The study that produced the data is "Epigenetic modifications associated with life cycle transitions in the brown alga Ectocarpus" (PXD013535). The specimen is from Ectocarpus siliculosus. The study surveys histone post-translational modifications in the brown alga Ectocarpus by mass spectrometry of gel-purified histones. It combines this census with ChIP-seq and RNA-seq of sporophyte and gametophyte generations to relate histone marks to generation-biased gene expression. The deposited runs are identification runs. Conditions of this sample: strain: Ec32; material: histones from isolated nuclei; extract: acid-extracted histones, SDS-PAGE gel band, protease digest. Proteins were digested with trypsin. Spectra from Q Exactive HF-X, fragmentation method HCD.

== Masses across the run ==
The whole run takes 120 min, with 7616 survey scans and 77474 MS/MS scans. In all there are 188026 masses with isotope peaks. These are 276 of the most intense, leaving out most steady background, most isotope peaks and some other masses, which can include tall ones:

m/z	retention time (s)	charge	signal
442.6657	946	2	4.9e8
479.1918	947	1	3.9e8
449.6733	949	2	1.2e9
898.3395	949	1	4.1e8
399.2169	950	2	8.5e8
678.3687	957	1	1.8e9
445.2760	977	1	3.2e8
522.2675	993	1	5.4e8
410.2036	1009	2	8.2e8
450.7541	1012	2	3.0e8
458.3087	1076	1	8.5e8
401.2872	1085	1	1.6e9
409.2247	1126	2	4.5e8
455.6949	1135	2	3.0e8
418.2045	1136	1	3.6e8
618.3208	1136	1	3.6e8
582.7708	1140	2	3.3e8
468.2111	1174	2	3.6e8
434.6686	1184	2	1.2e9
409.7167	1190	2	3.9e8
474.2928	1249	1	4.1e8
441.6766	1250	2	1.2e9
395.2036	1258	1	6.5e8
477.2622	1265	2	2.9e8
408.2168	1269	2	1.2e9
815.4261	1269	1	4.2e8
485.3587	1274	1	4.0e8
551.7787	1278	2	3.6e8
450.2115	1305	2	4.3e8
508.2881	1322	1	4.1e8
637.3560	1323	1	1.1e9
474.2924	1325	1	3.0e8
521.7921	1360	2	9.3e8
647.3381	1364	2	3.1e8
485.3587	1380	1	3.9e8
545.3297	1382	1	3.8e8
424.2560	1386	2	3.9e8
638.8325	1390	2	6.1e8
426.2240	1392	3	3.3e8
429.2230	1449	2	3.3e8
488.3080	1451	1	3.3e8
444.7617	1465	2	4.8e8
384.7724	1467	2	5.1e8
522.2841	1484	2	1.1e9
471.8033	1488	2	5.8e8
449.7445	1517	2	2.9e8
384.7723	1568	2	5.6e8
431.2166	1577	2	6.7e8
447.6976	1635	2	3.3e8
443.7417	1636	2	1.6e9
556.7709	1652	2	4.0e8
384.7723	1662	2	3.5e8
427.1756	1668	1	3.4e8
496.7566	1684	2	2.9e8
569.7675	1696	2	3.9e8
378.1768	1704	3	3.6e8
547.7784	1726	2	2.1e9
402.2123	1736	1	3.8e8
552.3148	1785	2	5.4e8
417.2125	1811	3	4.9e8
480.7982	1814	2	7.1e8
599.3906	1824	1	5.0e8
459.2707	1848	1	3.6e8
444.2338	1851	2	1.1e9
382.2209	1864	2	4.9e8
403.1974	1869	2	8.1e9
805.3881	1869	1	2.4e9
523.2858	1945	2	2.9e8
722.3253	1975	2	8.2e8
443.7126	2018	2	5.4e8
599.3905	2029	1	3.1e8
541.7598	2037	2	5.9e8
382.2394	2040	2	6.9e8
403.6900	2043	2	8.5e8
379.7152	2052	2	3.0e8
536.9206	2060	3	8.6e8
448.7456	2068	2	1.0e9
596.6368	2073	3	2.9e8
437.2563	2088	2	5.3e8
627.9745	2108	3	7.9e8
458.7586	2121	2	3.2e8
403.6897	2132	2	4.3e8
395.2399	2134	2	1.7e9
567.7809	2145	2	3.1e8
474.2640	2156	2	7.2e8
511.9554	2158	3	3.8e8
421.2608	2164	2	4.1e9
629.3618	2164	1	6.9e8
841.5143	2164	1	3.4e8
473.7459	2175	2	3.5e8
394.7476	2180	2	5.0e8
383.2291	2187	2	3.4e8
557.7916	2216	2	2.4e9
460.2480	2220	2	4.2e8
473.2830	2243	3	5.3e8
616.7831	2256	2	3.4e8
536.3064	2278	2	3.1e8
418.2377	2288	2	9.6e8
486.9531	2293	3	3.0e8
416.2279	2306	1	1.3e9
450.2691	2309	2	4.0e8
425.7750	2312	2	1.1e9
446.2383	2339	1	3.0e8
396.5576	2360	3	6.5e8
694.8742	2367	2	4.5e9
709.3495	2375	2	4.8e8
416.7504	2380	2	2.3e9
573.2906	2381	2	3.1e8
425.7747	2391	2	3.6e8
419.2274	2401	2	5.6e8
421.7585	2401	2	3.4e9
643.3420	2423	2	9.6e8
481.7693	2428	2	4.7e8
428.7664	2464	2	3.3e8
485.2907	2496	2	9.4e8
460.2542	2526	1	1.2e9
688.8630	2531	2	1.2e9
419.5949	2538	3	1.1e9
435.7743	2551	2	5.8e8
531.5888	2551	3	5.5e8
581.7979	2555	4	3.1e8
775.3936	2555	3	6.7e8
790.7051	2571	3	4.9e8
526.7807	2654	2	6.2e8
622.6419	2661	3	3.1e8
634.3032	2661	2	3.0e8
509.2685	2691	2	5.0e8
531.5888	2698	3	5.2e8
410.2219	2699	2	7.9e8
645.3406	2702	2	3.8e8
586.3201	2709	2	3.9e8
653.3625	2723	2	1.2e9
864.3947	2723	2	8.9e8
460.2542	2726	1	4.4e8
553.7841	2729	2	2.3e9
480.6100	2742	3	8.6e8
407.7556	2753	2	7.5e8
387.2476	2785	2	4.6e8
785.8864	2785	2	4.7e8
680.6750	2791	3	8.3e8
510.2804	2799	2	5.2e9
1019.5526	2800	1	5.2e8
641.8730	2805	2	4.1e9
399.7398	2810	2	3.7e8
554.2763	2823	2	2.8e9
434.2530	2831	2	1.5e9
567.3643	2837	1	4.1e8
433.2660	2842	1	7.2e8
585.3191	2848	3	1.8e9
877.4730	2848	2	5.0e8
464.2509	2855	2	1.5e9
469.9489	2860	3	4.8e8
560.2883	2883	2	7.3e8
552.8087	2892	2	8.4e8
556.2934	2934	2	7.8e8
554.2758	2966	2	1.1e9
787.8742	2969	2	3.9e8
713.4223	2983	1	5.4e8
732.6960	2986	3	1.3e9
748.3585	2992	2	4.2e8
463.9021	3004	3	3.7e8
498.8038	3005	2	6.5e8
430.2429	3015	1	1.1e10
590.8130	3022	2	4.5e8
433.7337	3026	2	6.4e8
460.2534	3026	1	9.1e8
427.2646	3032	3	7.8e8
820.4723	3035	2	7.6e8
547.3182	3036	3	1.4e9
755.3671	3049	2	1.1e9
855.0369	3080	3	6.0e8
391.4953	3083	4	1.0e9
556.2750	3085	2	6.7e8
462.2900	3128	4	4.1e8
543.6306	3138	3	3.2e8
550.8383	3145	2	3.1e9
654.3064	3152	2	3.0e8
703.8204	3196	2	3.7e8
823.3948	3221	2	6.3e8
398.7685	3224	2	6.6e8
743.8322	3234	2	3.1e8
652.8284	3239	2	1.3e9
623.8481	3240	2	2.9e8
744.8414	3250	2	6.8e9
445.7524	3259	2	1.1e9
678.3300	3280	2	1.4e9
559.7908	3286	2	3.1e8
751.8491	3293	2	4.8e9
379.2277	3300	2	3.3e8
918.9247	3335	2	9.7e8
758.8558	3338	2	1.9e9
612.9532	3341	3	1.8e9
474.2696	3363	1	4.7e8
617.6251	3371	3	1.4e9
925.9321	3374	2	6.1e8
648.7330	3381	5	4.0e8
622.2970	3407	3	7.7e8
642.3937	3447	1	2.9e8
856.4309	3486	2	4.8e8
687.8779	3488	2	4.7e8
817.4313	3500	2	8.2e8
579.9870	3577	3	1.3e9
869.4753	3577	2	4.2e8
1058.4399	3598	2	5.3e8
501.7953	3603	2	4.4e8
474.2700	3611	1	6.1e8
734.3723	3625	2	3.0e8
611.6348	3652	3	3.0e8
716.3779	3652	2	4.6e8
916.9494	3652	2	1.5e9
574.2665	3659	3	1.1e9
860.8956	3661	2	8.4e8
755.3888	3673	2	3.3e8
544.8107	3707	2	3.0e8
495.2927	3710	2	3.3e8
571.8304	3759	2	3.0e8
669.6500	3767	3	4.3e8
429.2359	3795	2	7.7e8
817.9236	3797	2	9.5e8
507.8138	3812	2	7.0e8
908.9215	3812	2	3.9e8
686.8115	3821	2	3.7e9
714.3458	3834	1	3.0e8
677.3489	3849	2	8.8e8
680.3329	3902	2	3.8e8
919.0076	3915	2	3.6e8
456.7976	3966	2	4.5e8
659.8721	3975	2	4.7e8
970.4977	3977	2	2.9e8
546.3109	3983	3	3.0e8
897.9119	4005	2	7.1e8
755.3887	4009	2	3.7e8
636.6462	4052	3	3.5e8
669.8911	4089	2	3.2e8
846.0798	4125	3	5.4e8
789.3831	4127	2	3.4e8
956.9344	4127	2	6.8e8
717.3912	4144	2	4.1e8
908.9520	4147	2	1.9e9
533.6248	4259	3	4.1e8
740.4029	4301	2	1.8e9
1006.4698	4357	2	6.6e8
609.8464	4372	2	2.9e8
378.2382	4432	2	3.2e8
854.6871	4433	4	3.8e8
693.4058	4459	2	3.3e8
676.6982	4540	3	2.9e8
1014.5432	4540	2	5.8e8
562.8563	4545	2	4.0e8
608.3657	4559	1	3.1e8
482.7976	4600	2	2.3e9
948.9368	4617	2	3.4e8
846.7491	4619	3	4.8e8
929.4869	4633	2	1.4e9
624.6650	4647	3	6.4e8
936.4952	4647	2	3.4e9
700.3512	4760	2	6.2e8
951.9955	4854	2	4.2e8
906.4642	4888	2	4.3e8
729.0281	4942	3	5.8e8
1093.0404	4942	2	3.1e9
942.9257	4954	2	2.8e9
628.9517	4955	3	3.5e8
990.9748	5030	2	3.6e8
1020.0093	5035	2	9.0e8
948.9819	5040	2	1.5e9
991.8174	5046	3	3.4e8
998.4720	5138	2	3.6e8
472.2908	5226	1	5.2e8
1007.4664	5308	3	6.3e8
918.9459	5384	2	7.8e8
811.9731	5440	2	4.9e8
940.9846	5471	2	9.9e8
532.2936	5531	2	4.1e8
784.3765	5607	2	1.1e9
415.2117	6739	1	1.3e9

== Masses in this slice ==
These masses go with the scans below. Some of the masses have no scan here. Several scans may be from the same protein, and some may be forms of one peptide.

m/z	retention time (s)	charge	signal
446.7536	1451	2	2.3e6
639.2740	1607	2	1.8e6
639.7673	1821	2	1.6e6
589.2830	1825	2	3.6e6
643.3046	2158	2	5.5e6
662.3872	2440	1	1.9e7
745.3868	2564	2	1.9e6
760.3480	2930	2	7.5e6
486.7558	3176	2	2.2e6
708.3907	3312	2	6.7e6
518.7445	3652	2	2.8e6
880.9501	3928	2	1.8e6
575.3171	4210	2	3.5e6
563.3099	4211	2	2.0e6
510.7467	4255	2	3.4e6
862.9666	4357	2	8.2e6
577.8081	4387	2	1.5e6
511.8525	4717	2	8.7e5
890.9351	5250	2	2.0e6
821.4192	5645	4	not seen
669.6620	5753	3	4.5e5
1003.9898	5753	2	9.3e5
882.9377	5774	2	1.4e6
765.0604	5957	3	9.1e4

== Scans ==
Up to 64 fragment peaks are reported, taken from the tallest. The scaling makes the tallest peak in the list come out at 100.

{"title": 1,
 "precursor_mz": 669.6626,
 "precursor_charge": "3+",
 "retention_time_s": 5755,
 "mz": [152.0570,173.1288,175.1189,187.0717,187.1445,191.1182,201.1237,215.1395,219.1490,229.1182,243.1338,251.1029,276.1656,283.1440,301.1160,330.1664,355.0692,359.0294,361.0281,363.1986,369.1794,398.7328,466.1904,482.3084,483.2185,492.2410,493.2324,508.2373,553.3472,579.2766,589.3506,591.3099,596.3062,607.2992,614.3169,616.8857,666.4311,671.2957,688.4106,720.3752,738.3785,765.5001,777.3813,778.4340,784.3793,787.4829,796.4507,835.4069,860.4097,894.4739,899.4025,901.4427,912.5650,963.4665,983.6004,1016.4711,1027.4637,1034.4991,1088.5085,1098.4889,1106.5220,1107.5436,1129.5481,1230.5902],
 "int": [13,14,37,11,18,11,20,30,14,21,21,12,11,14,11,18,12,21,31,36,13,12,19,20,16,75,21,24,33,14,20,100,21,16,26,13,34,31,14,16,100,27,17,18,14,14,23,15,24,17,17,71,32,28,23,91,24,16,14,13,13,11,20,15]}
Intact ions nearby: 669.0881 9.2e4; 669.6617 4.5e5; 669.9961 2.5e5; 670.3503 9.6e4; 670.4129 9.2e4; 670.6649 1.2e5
Candidate: QGDLSLYTLDYFVESTR
Confidence: high, 99%
Ion assignments: 173.1288 int LS-CO; 175.1189 y1; 187.1445 int TL-CO; 201.1237 int LS; 215.1395 int TL; 229.1182 int DL; 276.1656 y2; 301.1160 b3; 330.1664 int TLD; 363.1986 y3; 483.2185 b5-H2O; 492.2410 y4; 493.2324 int YTLD; 591.3099 y5; 596.3062 b6-H2O; 607.2992 y10-NH3++; 614.3169 b6; 720.3752 y6-H2O; 738.3785 y6; 777.3813 b7; 860.4097 b8-H2O; 901.4427 y7; 1016.4711 y8; 1088.5085 b10-H2O; 1106.5220 b10; 1129.5481 y9; 1230.5902 y10

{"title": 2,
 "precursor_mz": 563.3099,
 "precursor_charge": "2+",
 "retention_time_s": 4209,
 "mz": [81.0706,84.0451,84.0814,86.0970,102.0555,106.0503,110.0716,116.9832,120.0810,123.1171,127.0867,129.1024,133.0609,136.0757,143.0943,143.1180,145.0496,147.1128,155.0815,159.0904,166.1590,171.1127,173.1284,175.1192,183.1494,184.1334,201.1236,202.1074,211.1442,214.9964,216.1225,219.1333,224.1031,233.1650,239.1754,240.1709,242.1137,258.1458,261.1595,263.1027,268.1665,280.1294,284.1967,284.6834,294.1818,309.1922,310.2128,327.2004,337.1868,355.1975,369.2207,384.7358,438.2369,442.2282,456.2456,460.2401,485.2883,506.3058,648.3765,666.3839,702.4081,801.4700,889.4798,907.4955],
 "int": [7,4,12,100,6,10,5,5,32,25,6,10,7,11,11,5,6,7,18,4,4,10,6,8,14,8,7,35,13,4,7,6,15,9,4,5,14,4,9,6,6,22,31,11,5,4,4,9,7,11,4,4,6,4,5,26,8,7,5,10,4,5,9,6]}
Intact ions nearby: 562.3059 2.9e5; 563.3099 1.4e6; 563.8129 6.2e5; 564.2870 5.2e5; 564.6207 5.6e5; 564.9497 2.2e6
Candidate: GPITSPLPGSIS
Confidence: high, 98%
Ion assignments: 86.0970 L/I immonium; 106.0503 y1; 127.0867 a2; 155.0815 b2; 201.1236 y2-H2O; 219.1333 y2; 224.1031 int PGS-H2O; 240.1709 a3; 242.1137 int PGS; 258.1458 int GSI; 268.1665 b3; 355.1975 int LPGS; 438.2369 b5-H2O; 442.2282 y5-H2O; 456.2456 b5; 460.2401 y5; 648.3765 b7-H2O; 666.3839 b7; 889.4798 b10-H2O; 907.4955 b10

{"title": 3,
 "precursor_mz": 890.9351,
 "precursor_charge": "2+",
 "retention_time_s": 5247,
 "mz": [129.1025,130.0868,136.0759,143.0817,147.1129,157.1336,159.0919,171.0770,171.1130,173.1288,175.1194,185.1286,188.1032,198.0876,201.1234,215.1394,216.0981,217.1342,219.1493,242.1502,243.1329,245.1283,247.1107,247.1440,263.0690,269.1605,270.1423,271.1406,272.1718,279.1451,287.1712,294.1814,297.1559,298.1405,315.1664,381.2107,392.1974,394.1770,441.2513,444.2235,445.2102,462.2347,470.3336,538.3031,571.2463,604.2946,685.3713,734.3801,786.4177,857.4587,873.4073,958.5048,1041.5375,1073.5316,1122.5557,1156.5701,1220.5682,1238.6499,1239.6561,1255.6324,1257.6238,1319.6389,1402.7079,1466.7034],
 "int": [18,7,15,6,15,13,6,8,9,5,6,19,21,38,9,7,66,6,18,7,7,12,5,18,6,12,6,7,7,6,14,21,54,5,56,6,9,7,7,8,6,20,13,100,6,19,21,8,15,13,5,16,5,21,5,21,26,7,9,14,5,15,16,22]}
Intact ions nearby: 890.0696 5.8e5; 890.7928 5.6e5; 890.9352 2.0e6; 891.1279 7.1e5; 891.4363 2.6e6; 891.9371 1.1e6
Candidate: NTVFVM(+15.99)DTATFPFFK
Confidence: high, 99%
Ion assignments: 129.1025 y1-H2O; 130.0868 y1-NH3; 147.1129 y1; 173.1288 int TV-CO; 188.1032 a2; 198.0876 b2-H2O; 201.1234 int TV; 216.0981 b2; 217.1342 int FP-CO; 219.1493 int VF-CO; 245.1283 int FP; 247.1107 int VM(+15.99); 247.1440 int VF; 263.0690 int M(+15.99)D; 287.1712 a3; 294.1814 y2; 297.1559 b3-H2O; 298.1405 b3-NH3; 315.1664 b3; 392.1974 int FPF; 394.1770 int FVM(+15.99); 441.2513 y3; 444.2235 b4-H2O; 445.2102 b4-NH3; 462.2347 b4; 538.3031 y4; 685.3713 y5; 786.4177 y6; 857.4587 y7; 958.5048 y8; 1073.5316 y9; 1156.5701 y10-CH4SO; 1220.5682 y10; 1255.6324 y11-CH4SO; 1319.6389 y11; 1402.7079 y12-CH4SO; 1466.7034 y12

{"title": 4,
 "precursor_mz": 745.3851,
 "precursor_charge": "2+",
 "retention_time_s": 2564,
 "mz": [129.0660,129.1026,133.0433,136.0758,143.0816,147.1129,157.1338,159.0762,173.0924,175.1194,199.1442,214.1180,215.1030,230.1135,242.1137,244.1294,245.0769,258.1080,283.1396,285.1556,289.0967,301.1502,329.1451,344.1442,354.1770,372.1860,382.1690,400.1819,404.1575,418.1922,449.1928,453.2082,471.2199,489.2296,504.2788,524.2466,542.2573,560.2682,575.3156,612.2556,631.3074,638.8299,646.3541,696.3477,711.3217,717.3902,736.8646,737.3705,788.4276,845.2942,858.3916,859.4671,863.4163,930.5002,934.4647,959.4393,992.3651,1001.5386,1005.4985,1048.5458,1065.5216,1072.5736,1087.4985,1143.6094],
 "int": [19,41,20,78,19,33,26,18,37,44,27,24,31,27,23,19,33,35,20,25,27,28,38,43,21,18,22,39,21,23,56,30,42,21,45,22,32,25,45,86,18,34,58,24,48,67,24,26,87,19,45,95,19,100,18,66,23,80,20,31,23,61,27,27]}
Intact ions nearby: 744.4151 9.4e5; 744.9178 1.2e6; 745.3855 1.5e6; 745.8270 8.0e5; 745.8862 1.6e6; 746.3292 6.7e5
Candidate: STSAAAAAAAAAAGGSGVK
Confidence: high, 99%
Ion assignments: 129.0660 int AG; 129.1026 y1-H2O; 143.0816 int AA; 147.1129 y1; 159.0762 int SA; 214.1180 int AAA; 230.1135 int SAA; 244.1294 int SGV; 258.1080 b3-H2O; 285.1556 int AAAA; 301.1502 int SAAA; 329.1451 b4-H2O; 400.1819 b5-H2O; 418.1922 b5; 471.2199 b6-H2O; 489.2296 b6; 504.2788 y6; 542.2573 b7-H2O; 560.2682 b7; 575.3156 y7; 631.3074 b8; 646.3541 y8; 717.3902 y9; 736.8646 precursor-NH3++; 737.3705 precursor-NH3++ isotope; 788.4276 y10; 859.4671 y11; 930.5002 y12; 1001.5386 y13; 1072.5736 y14; 1143.6094 y15

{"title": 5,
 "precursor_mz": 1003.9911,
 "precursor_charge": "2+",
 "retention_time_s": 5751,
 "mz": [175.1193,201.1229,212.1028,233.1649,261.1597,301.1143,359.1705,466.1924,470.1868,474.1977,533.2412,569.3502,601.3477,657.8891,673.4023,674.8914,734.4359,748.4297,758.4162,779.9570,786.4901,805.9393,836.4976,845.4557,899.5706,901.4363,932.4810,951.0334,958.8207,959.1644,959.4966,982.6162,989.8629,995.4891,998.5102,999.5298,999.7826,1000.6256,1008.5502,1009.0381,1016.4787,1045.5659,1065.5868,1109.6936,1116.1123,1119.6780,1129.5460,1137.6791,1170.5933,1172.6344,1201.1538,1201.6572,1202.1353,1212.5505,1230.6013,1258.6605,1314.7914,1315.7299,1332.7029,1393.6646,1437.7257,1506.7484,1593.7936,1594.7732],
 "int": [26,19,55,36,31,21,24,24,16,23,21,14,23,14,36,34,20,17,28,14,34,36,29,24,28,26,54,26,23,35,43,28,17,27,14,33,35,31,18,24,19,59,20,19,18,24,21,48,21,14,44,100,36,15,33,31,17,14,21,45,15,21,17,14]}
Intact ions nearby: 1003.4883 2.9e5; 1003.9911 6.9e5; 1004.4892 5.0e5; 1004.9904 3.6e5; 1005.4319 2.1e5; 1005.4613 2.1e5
Same neutral mass as scan 1, at another charge and at about the same time. The peaks in common include scan 1's b3, y1, y7, y8, y9 and y10.
Candidate: QGDLSLYTLDYFVESTR
Confidence: fairly high, 90%
Ion assignments: 175.1193 y1; 301.1143 b3; 901.4363 y7; 1016.4787 y8; 1129.5460 y9; 1230.6013 y10; 1393.6646 y11; 1506.7484 y12; 1593.7936 y13

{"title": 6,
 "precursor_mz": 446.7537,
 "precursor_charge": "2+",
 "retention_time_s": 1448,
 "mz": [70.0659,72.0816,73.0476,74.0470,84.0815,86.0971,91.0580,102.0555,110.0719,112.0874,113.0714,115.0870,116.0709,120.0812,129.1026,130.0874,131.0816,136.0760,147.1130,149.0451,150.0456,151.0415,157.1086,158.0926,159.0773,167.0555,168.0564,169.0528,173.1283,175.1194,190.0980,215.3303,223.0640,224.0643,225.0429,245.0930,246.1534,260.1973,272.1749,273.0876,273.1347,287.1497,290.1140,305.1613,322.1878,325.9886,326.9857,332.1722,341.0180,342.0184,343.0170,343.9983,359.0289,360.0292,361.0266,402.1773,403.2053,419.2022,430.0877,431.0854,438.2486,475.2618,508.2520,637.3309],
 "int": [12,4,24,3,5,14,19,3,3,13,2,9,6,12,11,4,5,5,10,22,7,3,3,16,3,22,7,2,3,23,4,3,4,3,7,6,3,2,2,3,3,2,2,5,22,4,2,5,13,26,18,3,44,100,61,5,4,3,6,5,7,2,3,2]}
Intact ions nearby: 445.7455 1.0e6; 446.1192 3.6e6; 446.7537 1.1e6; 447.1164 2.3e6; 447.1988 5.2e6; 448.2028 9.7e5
Candidate: RVVESFR
Confidence: fairly high, 90%
Ion assignments: 72.0816 V immonium; 102.0555 E immonium; 112.0874 R-NH3 immonium; 120.0812 F immonium; 157.1086 y1-H2O; 158.0926 y1-NH3; 175.1194 y1; 305.1613 y2-NH3; 322.1878 y2; 438.2486 precursor-NH3++; 637.3309 y5

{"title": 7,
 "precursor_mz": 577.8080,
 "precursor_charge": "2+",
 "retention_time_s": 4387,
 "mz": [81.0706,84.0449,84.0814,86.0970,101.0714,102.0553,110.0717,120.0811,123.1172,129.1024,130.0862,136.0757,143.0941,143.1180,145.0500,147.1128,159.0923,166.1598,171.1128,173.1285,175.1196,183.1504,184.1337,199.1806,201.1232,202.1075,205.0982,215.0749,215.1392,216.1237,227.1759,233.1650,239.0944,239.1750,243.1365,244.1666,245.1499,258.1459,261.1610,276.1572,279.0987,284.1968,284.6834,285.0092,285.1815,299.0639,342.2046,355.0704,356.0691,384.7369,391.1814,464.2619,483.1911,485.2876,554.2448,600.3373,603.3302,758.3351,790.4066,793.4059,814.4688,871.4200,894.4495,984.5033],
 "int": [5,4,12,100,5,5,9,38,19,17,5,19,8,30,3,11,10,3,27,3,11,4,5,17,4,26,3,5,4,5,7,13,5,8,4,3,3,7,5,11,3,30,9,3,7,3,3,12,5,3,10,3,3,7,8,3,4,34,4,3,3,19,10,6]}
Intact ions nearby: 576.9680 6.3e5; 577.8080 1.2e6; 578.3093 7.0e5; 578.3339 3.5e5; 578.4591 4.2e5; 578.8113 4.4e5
Candidate: GLLLGFYDEK
Confidence: high, 99%
Ion assignments: 84.0449 E-H2O immonium; 84.0814 K-NH3 immonium; 86.0970 L/I immonium; 102.0553 E immonium; 120.0811 F immonium; 129.1024 y1-H2O; 130.0862 y1-NH3; 136.0757 Y immonium; 143.1180 a2; 147.1128 y1; 171.1128 b2; 199.1806 int LL-CO; 205.0982 int GF; 227.1759 int LL; 258.1459 y2-H2O; 276.1572 y2; 279.0987 int YD; 284.1968 b3; 391.1814 y3; 483.1911 int GFYD; 554.2448 y4; 758.3351 y6; 871.4200 y7; 984.5033 y8

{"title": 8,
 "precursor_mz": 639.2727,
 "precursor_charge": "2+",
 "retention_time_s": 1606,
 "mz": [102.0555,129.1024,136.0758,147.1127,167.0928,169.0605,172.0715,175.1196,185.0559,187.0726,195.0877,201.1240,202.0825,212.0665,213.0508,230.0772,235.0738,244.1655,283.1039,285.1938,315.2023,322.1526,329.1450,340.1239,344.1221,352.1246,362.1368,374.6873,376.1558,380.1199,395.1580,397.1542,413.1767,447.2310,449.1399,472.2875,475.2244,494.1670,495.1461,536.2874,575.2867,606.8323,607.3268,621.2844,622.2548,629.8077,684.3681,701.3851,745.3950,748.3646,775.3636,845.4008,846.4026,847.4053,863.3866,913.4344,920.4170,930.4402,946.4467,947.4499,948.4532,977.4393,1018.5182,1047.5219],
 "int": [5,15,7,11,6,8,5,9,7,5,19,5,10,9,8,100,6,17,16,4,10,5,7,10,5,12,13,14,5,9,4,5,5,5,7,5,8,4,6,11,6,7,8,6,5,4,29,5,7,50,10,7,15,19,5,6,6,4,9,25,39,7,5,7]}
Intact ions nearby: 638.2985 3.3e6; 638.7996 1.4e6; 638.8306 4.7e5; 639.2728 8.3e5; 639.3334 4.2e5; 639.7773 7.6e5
Candidate: EGNGGDPDTLM(+15.99)R
Confidence: high, 99%
Ion assignments: 102.0555 a1; 169.0605 b2-H2O; 175.1196 y1; 187.0726 b2; 230.0772 int GGD; 283.1039 b3-H2O; 322.1526 y2; 340.1239 b4-H2O; 344.1221 int NGGD; 374.6873 y6++; 472.2875 y4-CH4SO; 536.2874 y4; 684.3681 y6-CH4SO; 748.3646 y6; 863.3866 y7; 913.4344 y9-CH4SO; 920.4170 y8; 977.4393 y9

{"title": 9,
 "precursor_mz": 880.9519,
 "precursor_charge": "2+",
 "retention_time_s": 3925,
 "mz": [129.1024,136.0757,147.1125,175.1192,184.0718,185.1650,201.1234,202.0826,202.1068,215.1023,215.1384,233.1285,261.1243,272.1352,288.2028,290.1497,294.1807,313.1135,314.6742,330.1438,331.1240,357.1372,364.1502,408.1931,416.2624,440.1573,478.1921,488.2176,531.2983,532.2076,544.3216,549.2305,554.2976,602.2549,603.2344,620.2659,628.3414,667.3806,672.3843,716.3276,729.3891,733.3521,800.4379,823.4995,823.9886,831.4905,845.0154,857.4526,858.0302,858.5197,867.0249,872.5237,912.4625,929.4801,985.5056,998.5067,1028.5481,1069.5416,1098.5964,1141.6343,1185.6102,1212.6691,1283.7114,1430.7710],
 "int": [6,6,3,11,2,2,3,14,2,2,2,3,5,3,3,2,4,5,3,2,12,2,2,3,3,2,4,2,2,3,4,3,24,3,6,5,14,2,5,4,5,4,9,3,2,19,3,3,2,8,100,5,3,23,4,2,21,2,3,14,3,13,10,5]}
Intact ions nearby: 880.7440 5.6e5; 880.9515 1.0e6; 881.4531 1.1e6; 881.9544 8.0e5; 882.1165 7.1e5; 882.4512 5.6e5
Candidate: NSEFAALVEQQQQLR
Confidence: high, 99%
Ion assignments: 175.1192 y1; 184.0718 b2-H2O; 202.0826 b2; 288.2028 y2; 290.1497 int FAA; 313.1135 b3-H2O; 331.1240 b3; 364.1502 int SEF; 416.2624 y3; 478.1921 b4; 532.2076 b5-NH3; 544.3216 y4; 549.2305 b5; 602.2549 b6-H2O; 620.2659 b6; 672.3843 y5; 716.3276 b7-NH3; 733.3521 b7; 800.4379 y6; 912.4625 y7-NH3; 929.4801 y7; 1028.5481 y8; 1141.6343 y9; 1212.6691 y10; 1283.7114 y11; 1430.7710 y12

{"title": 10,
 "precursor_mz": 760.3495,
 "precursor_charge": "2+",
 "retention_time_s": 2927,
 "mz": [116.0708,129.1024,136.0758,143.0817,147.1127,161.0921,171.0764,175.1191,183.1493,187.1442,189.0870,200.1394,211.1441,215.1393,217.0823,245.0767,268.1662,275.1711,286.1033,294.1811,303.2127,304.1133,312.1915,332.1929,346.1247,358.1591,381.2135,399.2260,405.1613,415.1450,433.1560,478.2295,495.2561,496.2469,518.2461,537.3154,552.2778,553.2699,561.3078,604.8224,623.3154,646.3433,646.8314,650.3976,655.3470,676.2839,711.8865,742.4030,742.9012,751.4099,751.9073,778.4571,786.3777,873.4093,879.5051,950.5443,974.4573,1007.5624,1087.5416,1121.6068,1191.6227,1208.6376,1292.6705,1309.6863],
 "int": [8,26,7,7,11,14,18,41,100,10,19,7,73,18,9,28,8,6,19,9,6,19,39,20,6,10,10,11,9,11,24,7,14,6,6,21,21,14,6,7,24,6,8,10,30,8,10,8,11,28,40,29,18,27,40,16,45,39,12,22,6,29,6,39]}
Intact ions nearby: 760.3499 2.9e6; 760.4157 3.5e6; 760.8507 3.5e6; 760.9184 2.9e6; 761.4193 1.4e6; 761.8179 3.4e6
Candidate: STDELTSYAGYGGAK
Confidence: high, 99%
Ion assignments: 129.1024 y1-H2O; 136.0758 Y immonium; 147.1127 y1; 161.0921 a2; 171.0764 b2-H2O; 189.0870 b2; 200.1394 y2-H2O; 275.1711 y3; 286.1033 b3-H2O; 304.1133 b3; 332.1929 y4; 346.1247 int TDE; 358.1591 int DEL; 405.1613 a4; 415.1450 b4-H2O; 433.1560 b4; 478.2295 y5-NH3; 495.2561 y5; 552.2778 y6; 623.3154 y7; 786.3777 y8; 873.4093 y9; 974.4573 y10; 1087.5416 y11

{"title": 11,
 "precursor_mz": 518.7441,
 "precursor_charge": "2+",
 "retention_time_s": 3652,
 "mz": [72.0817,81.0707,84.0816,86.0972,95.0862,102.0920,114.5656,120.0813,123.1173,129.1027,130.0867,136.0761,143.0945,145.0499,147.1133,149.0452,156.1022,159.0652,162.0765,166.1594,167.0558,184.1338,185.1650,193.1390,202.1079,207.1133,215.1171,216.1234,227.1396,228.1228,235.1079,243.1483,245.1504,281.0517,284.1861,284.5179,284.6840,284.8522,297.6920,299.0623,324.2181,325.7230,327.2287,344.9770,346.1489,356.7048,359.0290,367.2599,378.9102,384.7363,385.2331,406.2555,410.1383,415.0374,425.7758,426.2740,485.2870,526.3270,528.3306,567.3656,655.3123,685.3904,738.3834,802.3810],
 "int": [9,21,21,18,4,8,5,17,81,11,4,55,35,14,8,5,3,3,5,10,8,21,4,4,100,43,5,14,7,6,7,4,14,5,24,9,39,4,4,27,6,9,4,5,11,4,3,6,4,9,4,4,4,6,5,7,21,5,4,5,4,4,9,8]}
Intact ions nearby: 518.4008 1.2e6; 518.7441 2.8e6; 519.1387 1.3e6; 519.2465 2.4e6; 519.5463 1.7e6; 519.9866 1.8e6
Candidate: AYFDM(+15.99)FVK
Confidence: fairly high, 90%
Ion assignments: 72.0817 V immonium; 84.0816 K-NH3 immonium; 120.0813 F immonium; 129.1027 y1-H2O; 130.0867 y1-NH3; 136.0761 Y immonium; 147.1133 y1; 207.1133 a2; 235.1079 b2; 655.3123 y5; 738.3834 y6-CH4SO; 802.3810 y6

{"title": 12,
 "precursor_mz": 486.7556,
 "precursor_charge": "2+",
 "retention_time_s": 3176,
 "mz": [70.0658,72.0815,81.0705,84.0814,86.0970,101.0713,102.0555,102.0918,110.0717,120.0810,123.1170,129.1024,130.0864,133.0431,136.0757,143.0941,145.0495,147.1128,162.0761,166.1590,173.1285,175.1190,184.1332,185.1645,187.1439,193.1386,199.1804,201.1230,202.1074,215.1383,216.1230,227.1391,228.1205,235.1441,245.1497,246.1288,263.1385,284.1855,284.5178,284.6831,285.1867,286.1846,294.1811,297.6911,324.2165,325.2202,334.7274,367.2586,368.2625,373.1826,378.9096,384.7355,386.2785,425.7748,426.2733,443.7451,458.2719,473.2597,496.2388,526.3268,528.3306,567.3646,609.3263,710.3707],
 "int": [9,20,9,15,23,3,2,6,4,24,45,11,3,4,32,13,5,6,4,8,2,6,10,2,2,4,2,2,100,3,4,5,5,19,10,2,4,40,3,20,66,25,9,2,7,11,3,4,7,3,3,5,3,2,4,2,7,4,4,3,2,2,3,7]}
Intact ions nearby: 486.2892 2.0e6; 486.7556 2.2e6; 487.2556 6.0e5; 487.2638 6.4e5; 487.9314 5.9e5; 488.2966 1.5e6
Candidate: VYTLSDFK
Confidence: high, 99%
Ion assignments: 72.0815 V immonium; 84.0814 K-NH3 immonium; 86.0970 L/I immonium; 120.0810 F immonium; 129.1024 y1-H2O; 130.0864 y1-NH3; 136.0757 Y immonium; 147.1128 y1; 235.1441 a2; 263.1385 b2; 294.1811 y2; 496.2388 y4; 609.3263 y5; 710.3707 y6

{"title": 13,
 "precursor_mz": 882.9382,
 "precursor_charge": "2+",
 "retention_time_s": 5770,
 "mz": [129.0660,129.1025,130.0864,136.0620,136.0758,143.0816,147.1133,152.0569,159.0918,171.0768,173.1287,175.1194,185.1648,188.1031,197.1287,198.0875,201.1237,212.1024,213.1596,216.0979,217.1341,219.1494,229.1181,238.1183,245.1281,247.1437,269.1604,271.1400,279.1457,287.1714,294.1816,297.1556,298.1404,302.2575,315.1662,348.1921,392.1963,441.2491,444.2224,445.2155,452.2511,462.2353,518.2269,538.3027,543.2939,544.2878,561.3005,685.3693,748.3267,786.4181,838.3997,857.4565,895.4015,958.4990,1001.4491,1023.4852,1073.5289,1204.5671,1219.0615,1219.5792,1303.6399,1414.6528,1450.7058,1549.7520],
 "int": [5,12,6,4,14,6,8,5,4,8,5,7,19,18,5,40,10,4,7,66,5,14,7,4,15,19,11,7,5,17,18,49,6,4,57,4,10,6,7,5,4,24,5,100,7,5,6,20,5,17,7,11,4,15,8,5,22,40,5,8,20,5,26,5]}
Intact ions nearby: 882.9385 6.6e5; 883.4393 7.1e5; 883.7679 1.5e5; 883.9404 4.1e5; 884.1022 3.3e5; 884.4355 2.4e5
Relative to scan 3, this peptide measures about 15.99 Da lighter. The peaks in common include scan 3's y2, y3, y4, y5, y6, y7, y8 and y9. Shifted by that mass: that scan's y10 to 1204.5671, y11 to 1303.6399, y12 to 1450.7058.
Candidate: NTVFVMDTATFPFFK
Confidence: high, 99%
Ion assignments: 129.1025 y1-H2O; 130.0864 y1-NH3; 147.1133 y1; 173.1287 int TV-CO; 188.1031 a2; 198.0875 b2-H2O; 201.1237 int TV; 216.0979 b2; 217.1341 int FP-CO; 219.1494 int VF-CO; 245.1281 int FP; 247.1437 int VF; 287.1714 a3; 294.1816 y2; 297.1556 b3-H2O; 298.1404 b3-NH3; 315.1662 b3; 348.1921 int TVF; 392.1963 int FPF; 441.2491 y3; 444.2224 b4-H2O; 462.2353 b4; 538.3027 y4; 543.2939 b5-H2O; 561.3005 b5; 685.3693 y5; 786.4181 y6; 857.4565 y7; 958.4990 y8; 1073.5289 y9; 1204.5671 y10; 1303.6399 y11; 1450.7058 y12

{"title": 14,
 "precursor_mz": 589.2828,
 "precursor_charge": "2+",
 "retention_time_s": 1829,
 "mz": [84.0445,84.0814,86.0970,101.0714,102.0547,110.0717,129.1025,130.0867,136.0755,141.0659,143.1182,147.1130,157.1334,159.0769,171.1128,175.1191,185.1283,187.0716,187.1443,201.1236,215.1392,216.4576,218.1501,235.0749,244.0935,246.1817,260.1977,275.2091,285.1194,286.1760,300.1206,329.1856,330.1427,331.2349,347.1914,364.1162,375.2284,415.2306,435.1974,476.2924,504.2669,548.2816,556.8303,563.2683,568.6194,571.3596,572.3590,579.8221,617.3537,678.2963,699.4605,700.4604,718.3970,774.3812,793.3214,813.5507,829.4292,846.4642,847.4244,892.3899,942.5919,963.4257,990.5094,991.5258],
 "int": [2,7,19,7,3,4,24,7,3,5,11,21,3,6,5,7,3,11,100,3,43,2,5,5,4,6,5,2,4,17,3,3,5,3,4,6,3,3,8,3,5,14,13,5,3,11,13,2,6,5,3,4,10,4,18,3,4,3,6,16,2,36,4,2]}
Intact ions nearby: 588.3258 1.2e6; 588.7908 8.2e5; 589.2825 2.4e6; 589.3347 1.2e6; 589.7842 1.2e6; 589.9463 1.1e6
Candidate: TLAVDDSEEAK
Confidence: high, 99%
Ion assignments: 84.0445 E-H2O immonium; 84.0814 K-NH3 immonium; 86.0970 L/I immonium; 102.0547 E immonium; 129.1025 y1-H2O; 130.0867 y1-NH3; 143.1182 int AV-CO; 147.1130 y1; 157.1334 int LA-CO; 171.1128 int AV; 185.1283 int LA; 187.1443 a2; 201.1236 y2-NH3; 215.1392 b2; 218.1501 y2; 286.1760 b3; 329.1856 y3-H2O; 347.1914 y3; 563.2683 y5; 678.2963 y6; 793.3214 y7; 892.3899 y8; 963.4257 y9

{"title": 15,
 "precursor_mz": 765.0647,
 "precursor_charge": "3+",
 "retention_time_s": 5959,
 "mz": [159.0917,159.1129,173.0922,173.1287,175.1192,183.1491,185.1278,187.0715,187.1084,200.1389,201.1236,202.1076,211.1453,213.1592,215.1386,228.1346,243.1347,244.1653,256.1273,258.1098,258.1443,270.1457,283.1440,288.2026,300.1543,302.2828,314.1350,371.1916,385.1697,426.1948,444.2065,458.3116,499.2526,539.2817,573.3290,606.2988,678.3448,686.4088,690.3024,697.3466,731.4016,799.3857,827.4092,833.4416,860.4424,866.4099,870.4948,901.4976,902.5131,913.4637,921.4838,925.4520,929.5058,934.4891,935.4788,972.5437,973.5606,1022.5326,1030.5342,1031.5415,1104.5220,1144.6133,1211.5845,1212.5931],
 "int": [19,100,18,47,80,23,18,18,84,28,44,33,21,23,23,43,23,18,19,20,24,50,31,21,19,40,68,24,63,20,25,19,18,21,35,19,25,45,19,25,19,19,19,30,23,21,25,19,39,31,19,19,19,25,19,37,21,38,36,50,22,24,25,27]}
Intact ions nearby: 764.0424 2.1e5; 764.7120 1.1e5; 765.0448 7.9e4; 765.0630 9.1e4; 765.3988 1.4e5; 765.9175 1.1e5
Candidate: no confident match

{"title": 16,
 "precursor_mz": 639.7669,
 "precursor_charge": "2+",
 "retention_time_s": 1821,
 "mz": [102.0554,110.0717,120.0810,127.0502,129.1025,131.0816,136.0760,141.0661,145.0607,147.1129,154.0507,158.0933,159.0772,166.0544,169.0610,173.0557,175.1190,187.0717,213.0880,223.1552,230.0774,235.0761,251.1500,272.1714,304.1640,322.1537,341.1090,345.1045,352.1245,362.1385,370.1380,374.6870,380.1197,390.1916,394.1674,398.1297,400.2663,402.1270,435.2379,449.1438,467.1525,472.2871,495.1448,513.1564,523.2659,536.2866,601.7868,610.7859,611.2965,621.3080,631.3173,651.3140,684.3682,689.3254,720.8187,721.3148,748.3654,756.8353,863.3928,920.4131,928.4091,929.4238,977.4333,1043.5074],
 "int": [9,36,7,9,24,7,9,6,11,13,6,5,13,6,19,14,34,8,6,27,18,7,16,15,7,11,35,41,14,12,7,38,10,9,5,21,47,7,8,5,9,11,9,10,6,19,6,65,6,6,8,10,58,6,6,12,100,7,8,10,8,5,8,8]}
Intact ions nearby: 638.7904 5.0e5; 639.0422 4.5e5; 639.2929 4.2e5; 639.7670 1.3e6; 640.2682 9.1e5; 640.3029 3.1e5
Compared with scan 8, the neutral mass is about 0.99 Da heavier. Shared peaks include that scan's y1, y2, y4, y6, y6++, y7, y8 and y9.
Candidate: EGN(+0.98)GGDPDTLM(+15.99)R
Confidence: high, 99%
Ion assignments: 102.0554 a1; 158.0933 y1-NH3; 159.0772 a2; 169.0610 b2-H2O; 175.1190 y1; 187.0717 b2; 230.0774 int GN(+0.98)G; 322.1537 y2; 341.1090 b4-H2O; 345.1045 int N(+0.98)GGD; 374.6870 y6++; 398.1297 b5-H2O; 435.2379 y3; 472.2871 y4-CH4SO; 513.1564 b6-H2O; 536.2866 y4; 651.3140 y5; 684.3682 y6-CH4SO; 748.3654 y6; 863.3928 y7; 920.4131 y8; 977.4333 y9

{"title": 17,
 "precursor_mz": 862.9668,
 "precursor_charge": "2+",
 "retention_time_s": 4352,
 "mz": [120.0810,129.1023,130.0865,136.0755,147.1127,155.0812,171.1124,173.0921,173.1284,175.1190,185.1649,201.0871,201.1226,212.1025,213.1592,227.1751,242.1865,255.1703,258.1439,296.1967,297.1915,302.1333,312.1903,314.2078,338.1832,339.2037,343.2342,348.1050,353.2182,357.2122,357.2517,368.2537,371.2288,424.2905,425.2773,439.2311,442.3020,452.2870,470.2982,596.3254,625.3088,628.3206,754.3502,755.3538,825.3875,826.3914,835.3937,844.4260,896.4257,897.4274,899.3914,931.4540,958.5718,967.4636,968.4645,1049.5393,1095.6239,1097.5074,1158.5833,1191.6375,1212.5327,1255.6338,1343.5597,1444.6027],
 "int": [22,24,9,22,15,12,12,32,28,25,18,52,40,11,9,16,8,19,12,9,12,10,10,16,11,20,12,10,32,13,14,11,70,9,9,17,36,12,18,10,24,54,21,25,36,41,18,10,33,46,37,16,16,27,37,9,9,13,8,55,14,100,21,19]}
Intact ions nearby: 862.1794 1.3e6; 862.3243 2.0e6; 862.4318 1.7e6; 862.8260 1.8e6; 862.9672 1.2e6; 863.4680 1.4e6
Candidate: SLLGVPGGLSGPM(+15.99)ADPIK
Confidence: high, 99%
Ion assignments: 129.1023 y1-H2O; 130.0865 y1-NH3; 147.1127 y1; 173.1284 a2; 201.1226 b2; 212.1025 int PGG; 242.1865 y2-H2O; 258.1439 int GLS; 296.1967 b3-H2O; 314.2078 b3; 343.2342 a4; 353.2182 b4-H2O; 357.2517 y3; 371.2288 b4; 442.3020 a5; 452.2870 b5-H2O; 470.2982 b5; 596.3254 y13-CH4SO++; 628.3206 y13++; 844.4260 y8; 931.4540 y9; 1158.5833 y12; 1191.6375 y13-CH4SO; 1255.6338 y13

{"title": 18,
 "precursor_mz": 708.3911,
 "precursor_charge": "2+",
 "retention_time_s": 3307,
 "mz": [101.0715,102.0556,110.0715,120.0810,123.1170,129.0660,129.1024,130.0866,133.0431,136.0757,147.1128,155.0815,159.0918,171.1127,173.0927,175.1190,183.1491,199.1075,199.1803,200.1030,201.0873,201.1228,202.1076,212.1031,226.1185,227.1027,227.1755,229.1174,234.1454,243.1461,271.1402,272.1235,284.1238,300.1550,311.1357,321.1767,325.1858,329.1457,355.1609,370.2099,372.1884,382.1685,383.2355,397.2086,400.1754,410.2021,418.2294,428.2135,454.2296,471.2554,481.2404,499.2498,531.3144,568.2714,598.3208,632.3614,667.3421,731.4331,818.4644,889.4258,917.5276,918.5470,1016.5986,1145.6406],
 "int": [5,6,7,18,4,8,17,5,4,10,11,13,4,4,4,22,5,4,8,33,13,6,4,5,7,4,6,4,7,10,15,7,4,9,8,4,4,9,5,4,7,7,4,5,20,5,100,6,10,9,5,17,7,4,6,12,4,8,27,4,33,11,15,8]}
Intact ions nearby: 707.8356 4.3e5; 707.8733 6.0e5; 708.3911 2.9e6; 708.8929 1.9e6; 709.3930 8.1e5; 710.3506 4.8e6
Candidate: AGAAEVVSVTIPSSK
Confidence: high, 99%
Ion assignments: 101.0715 a2; 102.0556 E immonium; 129.0660 b2; 129.1024 y1-H2O; 130.0866 y1-NH3; 147.1128 y1; 173.0927 int AE-CO; 200.1030 b3; 201.0873 int AE; 201.1228 int VT; 229.1174 int EV; 234.1454 y2; 243.1461 a4; 271.1402 b4; 272.1235 int AAE; 300.1550 int AEV; 321.1767 y3; 329.1457 int GAAE; 382.1685 b5-H2O; 418.2294 y4; 471.2554 a6; 481.2404 b6-H2O; 499.2498 b6; 531.3144 y5; 598.3208 b7; 632.3614 y6; 667.3421 b8-H2O; 731.4331 y7; 818.4644 y8; 917.5276 y9; 1016.5986 y10; 1145.6406 y11

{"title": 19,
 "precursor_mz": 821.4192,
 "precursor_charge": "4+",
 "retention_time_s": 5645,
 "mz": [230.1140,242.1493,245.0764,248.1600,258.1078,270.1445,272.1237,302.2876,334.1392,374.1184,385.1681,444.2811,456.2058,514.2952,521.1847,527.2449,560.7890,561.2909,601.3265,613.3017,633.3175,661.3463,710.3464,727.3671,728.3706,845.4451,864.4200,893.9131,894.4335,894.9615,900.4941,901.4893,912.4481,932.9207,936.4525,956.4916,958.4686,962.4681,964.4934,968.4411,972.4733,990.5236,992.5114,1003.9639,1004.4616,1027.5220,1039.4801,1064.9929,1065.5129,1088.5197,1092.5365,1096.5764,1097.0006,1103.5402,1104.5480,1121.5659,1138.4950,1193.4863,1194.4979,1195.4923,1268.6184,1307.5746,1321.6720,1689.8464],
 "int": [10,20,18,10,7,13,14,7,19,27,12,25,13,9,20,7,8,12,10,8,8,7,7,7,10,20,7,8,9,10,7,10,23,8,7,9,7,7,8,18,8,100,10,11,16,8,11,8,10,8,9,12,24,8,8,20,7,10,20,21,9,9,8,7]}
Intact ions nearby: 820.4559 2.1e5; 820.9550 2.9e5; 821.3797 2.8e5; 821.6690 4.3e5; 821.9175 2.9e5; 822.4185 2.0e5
Candidate: VEPLC(+71.04)PPEGVPLGELVTFDGHLPSPVDAGNR
Confidence: very low, 35%
Ion assignments: 561.2909 y16+++; 613.3017 b5; 710.3464 b6; 728.3706 y7; 894.4335 y9-H2O; 912.4481 y9; 936.4525 b8; 962.4681 y18++; 1092.5365 b10

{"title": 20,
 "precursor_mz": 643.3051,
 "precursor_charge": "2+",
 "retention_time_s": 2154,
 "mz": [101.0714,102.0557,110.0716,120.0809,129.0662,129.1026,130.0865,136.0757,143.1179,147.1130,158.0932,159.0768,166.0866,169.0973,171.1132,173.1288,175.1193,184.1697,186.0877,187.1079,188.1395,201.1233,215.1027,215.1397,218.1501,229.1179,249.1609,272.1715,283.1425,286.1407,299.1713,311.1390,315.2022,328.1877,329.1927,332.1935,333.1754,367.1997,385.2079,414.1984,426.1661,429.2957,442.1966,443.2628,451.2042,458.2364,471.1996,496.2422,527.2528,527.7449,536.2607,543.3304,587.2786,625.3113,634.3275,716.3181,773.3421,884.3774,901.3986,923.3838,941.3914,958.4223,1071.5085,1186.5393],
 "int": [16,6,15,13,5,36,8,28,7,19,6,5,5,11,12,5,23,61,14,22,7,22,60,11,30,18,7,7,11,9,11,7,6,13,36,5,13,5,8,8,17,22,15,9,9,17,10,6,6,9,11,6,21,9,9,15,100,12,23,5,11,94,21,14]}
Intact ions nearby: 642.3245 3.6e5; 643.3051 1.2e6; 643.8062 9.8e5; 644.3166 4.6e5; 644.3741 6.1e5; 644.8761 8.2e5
Candidate: VDLGQGEEEGPR
Confidence: high, 99%
Ion assignments: 101.0714 Q immonium; 102.0557 E immonium; 143.1179 int LG-CO; 158.0932 y1-NH3; 171.1132 int LG; 175.1193 y1; 186.0877 int GQ; 187.1079 a2; 201.1233 int DL-CO; 215.1027 b2; 229.1179 int DL; 272.1715 y2; 286.1407 int DLG; 299.1713 int LGQ; 328.1877 b3; 329.1927 y3; 367.1997 b4-H2O; 385.2079 b4; 414.1984 int DLGQ; 442.1966 y8-H2O++; 451.2042 y8++; 458.2364 y4; 471.1996 y9-NH3++; 496.2422 b5-NH3; 527.2528 y10-H2O++; 527.7449 y10-NH3++; 536.2607 y10++; 587.2786 y5; 716.3181 y6; 773.3421 y7; 884.3774 y8-NH3; 901.3986 y8; 941.3914 y9-NH3; 958.4223 y9; 1071.5085 y10; 1186.5393 y11

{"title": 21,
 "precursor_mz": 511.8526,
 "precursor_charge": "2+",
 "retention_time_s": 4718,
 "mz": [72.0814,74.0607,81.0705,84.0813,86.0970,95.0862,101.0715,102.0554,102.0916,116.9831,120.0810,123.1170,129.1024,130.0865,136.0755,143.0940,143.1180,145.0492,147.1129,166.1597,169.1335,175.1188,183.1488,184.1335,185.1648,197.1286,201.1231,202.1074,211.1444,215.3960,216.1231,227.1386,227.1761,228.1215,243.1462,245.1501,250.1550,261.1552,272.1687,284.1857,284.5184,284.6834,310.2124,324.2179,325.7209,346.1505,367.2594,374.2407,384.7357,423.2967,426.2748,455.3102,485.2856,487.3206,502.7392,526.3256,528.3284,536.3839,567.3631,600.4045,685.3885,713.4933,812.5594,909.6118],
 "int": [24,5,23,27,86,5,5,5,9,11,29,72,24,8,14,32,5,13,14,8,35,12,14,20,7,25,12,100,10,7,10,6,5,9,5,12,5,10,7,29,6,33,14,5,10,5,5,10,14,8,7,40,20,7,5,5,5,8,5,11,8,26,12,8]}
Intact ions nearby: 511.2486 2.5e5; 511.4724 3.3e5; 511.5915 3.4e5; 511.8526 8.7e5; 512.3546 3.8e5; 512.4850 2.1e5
Candidate: VLPILRRR
Confidence: fairly high, 85%
Ion assignments: 72.0814 V immonium; 86.0970 L/I immonium; 175.1188 y1; 185.1648 a2; 310.2124 b3; 423.2967 b4; 487.3206 y3; 536.3839 b5; 600.4045 y4; 713.4933 y5

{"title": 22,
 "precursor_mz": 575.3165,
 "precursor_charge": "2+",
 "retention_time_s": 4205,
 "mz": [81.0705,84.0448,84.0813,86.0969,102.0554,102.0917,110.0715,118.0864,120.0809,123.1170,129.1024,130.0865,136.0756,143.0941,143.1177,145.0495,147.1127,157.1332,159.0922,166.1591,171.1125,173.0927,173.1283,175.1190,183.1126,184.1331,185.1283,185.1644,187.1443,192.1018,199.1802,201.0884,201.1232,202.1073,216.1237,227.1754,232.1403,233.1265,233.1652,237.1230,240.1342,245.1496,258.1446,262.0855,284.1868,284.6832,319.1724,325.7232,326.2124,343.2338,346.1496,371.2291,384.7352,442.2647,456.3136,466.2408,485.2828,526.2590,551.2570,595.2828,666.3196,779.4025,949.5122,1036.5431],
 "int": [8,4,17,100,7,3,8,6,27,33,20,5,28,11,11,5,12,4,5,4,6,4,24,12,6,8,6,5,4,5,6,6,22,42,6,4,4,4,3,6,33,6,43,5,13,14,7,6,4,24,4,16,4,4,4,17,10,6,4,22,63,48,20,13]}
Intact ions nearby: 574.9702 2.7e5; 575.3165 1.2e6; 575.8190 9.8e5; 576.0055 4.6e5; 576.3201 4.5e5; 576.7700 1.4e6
Candidate: LSGLLAEFSGR
Confidence: high, 99%
Ion assignments: 84.0448 E-H2O immonium; 86.0969 L/I immonium; 102.0554 E immonium; 120.0809 F immonium; 143.1177 int GL-CO; 157.1332 int LA-CO; 171.1125 int GL; 173.0927 int AE-CO; 173.1283 a2; 175.1190 y1; 183.1126 b2-H2O; 185.1283 int LA; 199.1802 int LL-CO; 201.0884 int AE; 201.1232 b2; 227.1754 int LL; 232.1403 y2; 240.1342 b3-H2O; 258.1446 b3; 319.1724 y3; 343.2338 a4; 371.2291 b4; 466.2408 y4; 595.2828 y5; 666.3196 y6; 779.4025 y7; 949.5122 y9; 1036.5431 y10

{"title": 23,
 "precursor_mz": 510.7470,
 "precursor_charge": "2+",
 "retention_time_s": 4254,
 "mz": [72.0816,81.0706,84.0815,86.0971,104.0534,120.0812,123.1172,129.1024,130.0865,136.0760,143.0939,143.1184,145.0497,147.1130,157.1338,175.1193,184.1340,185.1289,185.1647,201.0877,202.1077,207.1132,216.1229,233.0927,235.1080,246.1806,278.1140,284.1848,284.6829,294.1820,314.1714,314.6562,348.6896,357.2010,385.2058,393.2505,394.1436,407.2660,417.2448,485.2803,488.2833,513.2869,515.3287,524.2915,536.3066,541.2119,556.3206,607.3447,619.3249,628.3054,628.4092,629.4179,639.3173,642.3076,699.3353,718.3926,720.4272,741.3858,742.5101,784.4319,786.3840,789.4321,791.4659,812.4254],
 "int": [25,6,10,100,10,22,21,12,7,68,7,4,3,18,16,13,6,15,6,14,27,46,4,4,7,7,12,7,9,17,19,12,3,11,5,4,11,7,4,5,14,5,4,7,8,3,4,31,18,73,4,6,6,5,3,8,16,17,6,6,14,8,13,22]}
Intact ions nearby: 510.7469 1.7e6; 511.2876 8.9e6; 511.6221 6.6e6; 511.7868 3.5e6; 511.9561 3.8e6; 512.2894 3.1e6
Against scan 11, the neutral mass is about 15.99 Da lighter. Shared peaks include that scan's b2 and y1. Moved by the same mass: that scan's y5 to 639.3173, y6 to 786.3840.
Candidate: AYFDMFVK
Confidence: high, 99%
Ion assignments: 72.0816 V immonium; 84.0815 K-NH3 immonium; 104.0534 M immonium; 120.0812 F immonium; 129.1024 y1-H2O; 130.0865 y1-NH3; 136.0760 Y immonium; 147.1130 y1; 207.1132 a2; 235.1080 b2; 246.1806 y2; 393.2505 y3; 394.1436 int FDM; 524.2915 y4; 541.2119 int FDMF; 639.3173 y5; 786.3840 y6
Probably mixed in: IAEEAGAVAVMALER (3+, m/z 510.60): 175.1193 y1; 185.1289 b2; 314.1714 b3; 417.2448 y3; 488.2833 y4; 619.3249 y5; 642.3076 b7; 718.3926 y6; 789.4321 y7

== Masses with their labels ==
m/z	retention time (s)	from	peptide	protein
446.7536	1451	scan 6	RVVESFR	psbP
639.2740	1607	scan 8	EGNGGDPDTLM(+15.99)R	Peptide-methionine (S)-S-oxide reductase (D8LMK2)
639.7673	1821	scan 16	EGN(+0.98)GGDPDTLM(+15.99)R	Peptide-methionine (S)-S-oxide reductase (D8LMK2)
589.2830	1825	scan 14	TLAVDDSEEAK	Endothelial monocyte-activating polypeptide II pro-EMAP II family protein (D7FMW6)
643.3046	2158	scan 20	VDLGQGEEEGPR	Endothelial monocyte-activating polypeptide II pro-EMAP II family protein (D7FMW6)
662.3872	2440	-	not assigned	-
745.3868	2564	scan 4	STSAAAAAAAAAAGGSGVK	Uncharacterized protein (D8LJ34)
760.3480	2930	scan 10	STDELTSYAGYGGAK	Peptide-methionine (S)-S-oxide reductase (D8LMK2)
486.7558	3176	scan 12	VYTLSDFK	Uncharacterized protein (D8LJ34)
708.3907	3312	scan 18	AGAAEVVSVTIPSSK	Peptide-methionine (S)-S-oxide reductase (D8LMK2)
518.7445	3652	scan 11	AYFDM(+15.99)FVK	Peptide-methionine (S)-S-oxide reductase (D8LMK2)
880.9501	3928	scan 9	NSEFAALVEQQQQLR	Uncharacterized protein (D8LJ34)
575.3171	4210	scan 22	LSGLLAEFSGR	Uncharacterized protein (D8LJ34)
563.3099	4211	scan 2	GPITSPLPGSIS	Endothelial monocyte-activating polypeptide II pro-EMAP II family protein (D7FMW6)
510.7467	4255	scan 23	AYFDMFVK	Peptide-methionine (S)-S-oxide reductase (D8LMK2)
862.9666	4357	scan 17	SLLGVPGGLSGPM(+15.99)ADPIK	Peptide-methionine (S)-S-oxide reductase (D8LMK2)
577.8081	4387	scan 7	GLLLGFYDEK	Uncharacterized protein (D8LJ34)
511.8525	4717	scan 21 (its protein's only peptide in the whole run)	VLPILRRR	EsV-1-199 (D7FVK3) (rests on one peptide)
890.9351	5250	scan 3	NTVFVM(+15.99)DTATFPFFK	Peptide-methionine (S)-S-oxide reductase (D8LMK2)
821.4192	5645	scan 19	VEPLC(+71.04)PPEGVPLGELVTFDGHLPSPVDAGNR (only a guess)	Endothelial monocyte-activating polypeptide II pro-EMAP II family protein (D7FMW6), if the peptide is right
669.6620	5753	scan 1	QGDLSLYTLDYFVESTR	psbP
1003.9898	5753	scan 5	QGDLSLYTLDYFVESTR	psbP
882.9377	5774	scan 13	NTVFVMDTATFPFFK	Peptide-methionine (S)-S-oxide reductase (D8LMK2)
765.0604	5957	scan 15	not assigned	-

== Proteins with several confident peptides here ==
- Scans 1, 5 and 6: 2 peptides of Similar to photosystem II oxygen evolving complex protein PsbP in Synechococcus (psbP, D7FNF2). These scans cover residues 213-229 and 266-272 of its 275 residues.
- Scans 2, 14 and 20: 3 peptides of Endothelial monocyte-activating polypeptide II pro-EMAP II family protein (Esi_0171_0049, D7FMW6). These scans cover residues 119-130, 222-232 and 247-258 of its 258 residues. Scan 19 may belong here too.
- Scans 3, 8, 10, 11, 13, 16, 17, 18 and 23: 6 peptides of Peptide-methionine (S)-S-oxide reductase (Esi_0004_0262, D8LMK2). These scans cover residues 110-124, 146-160, 167-174, 198-215 and 227-253 of its 295 residues.
- Scans 4, 7, 9, 12 and 22: 5 peptides of Uncharacterized protein (Esi_0024_0031, D8LJ34). These scans cover residues 503-513, 515-529, 753-762, 844-862 and 879-886 of its 926 residues.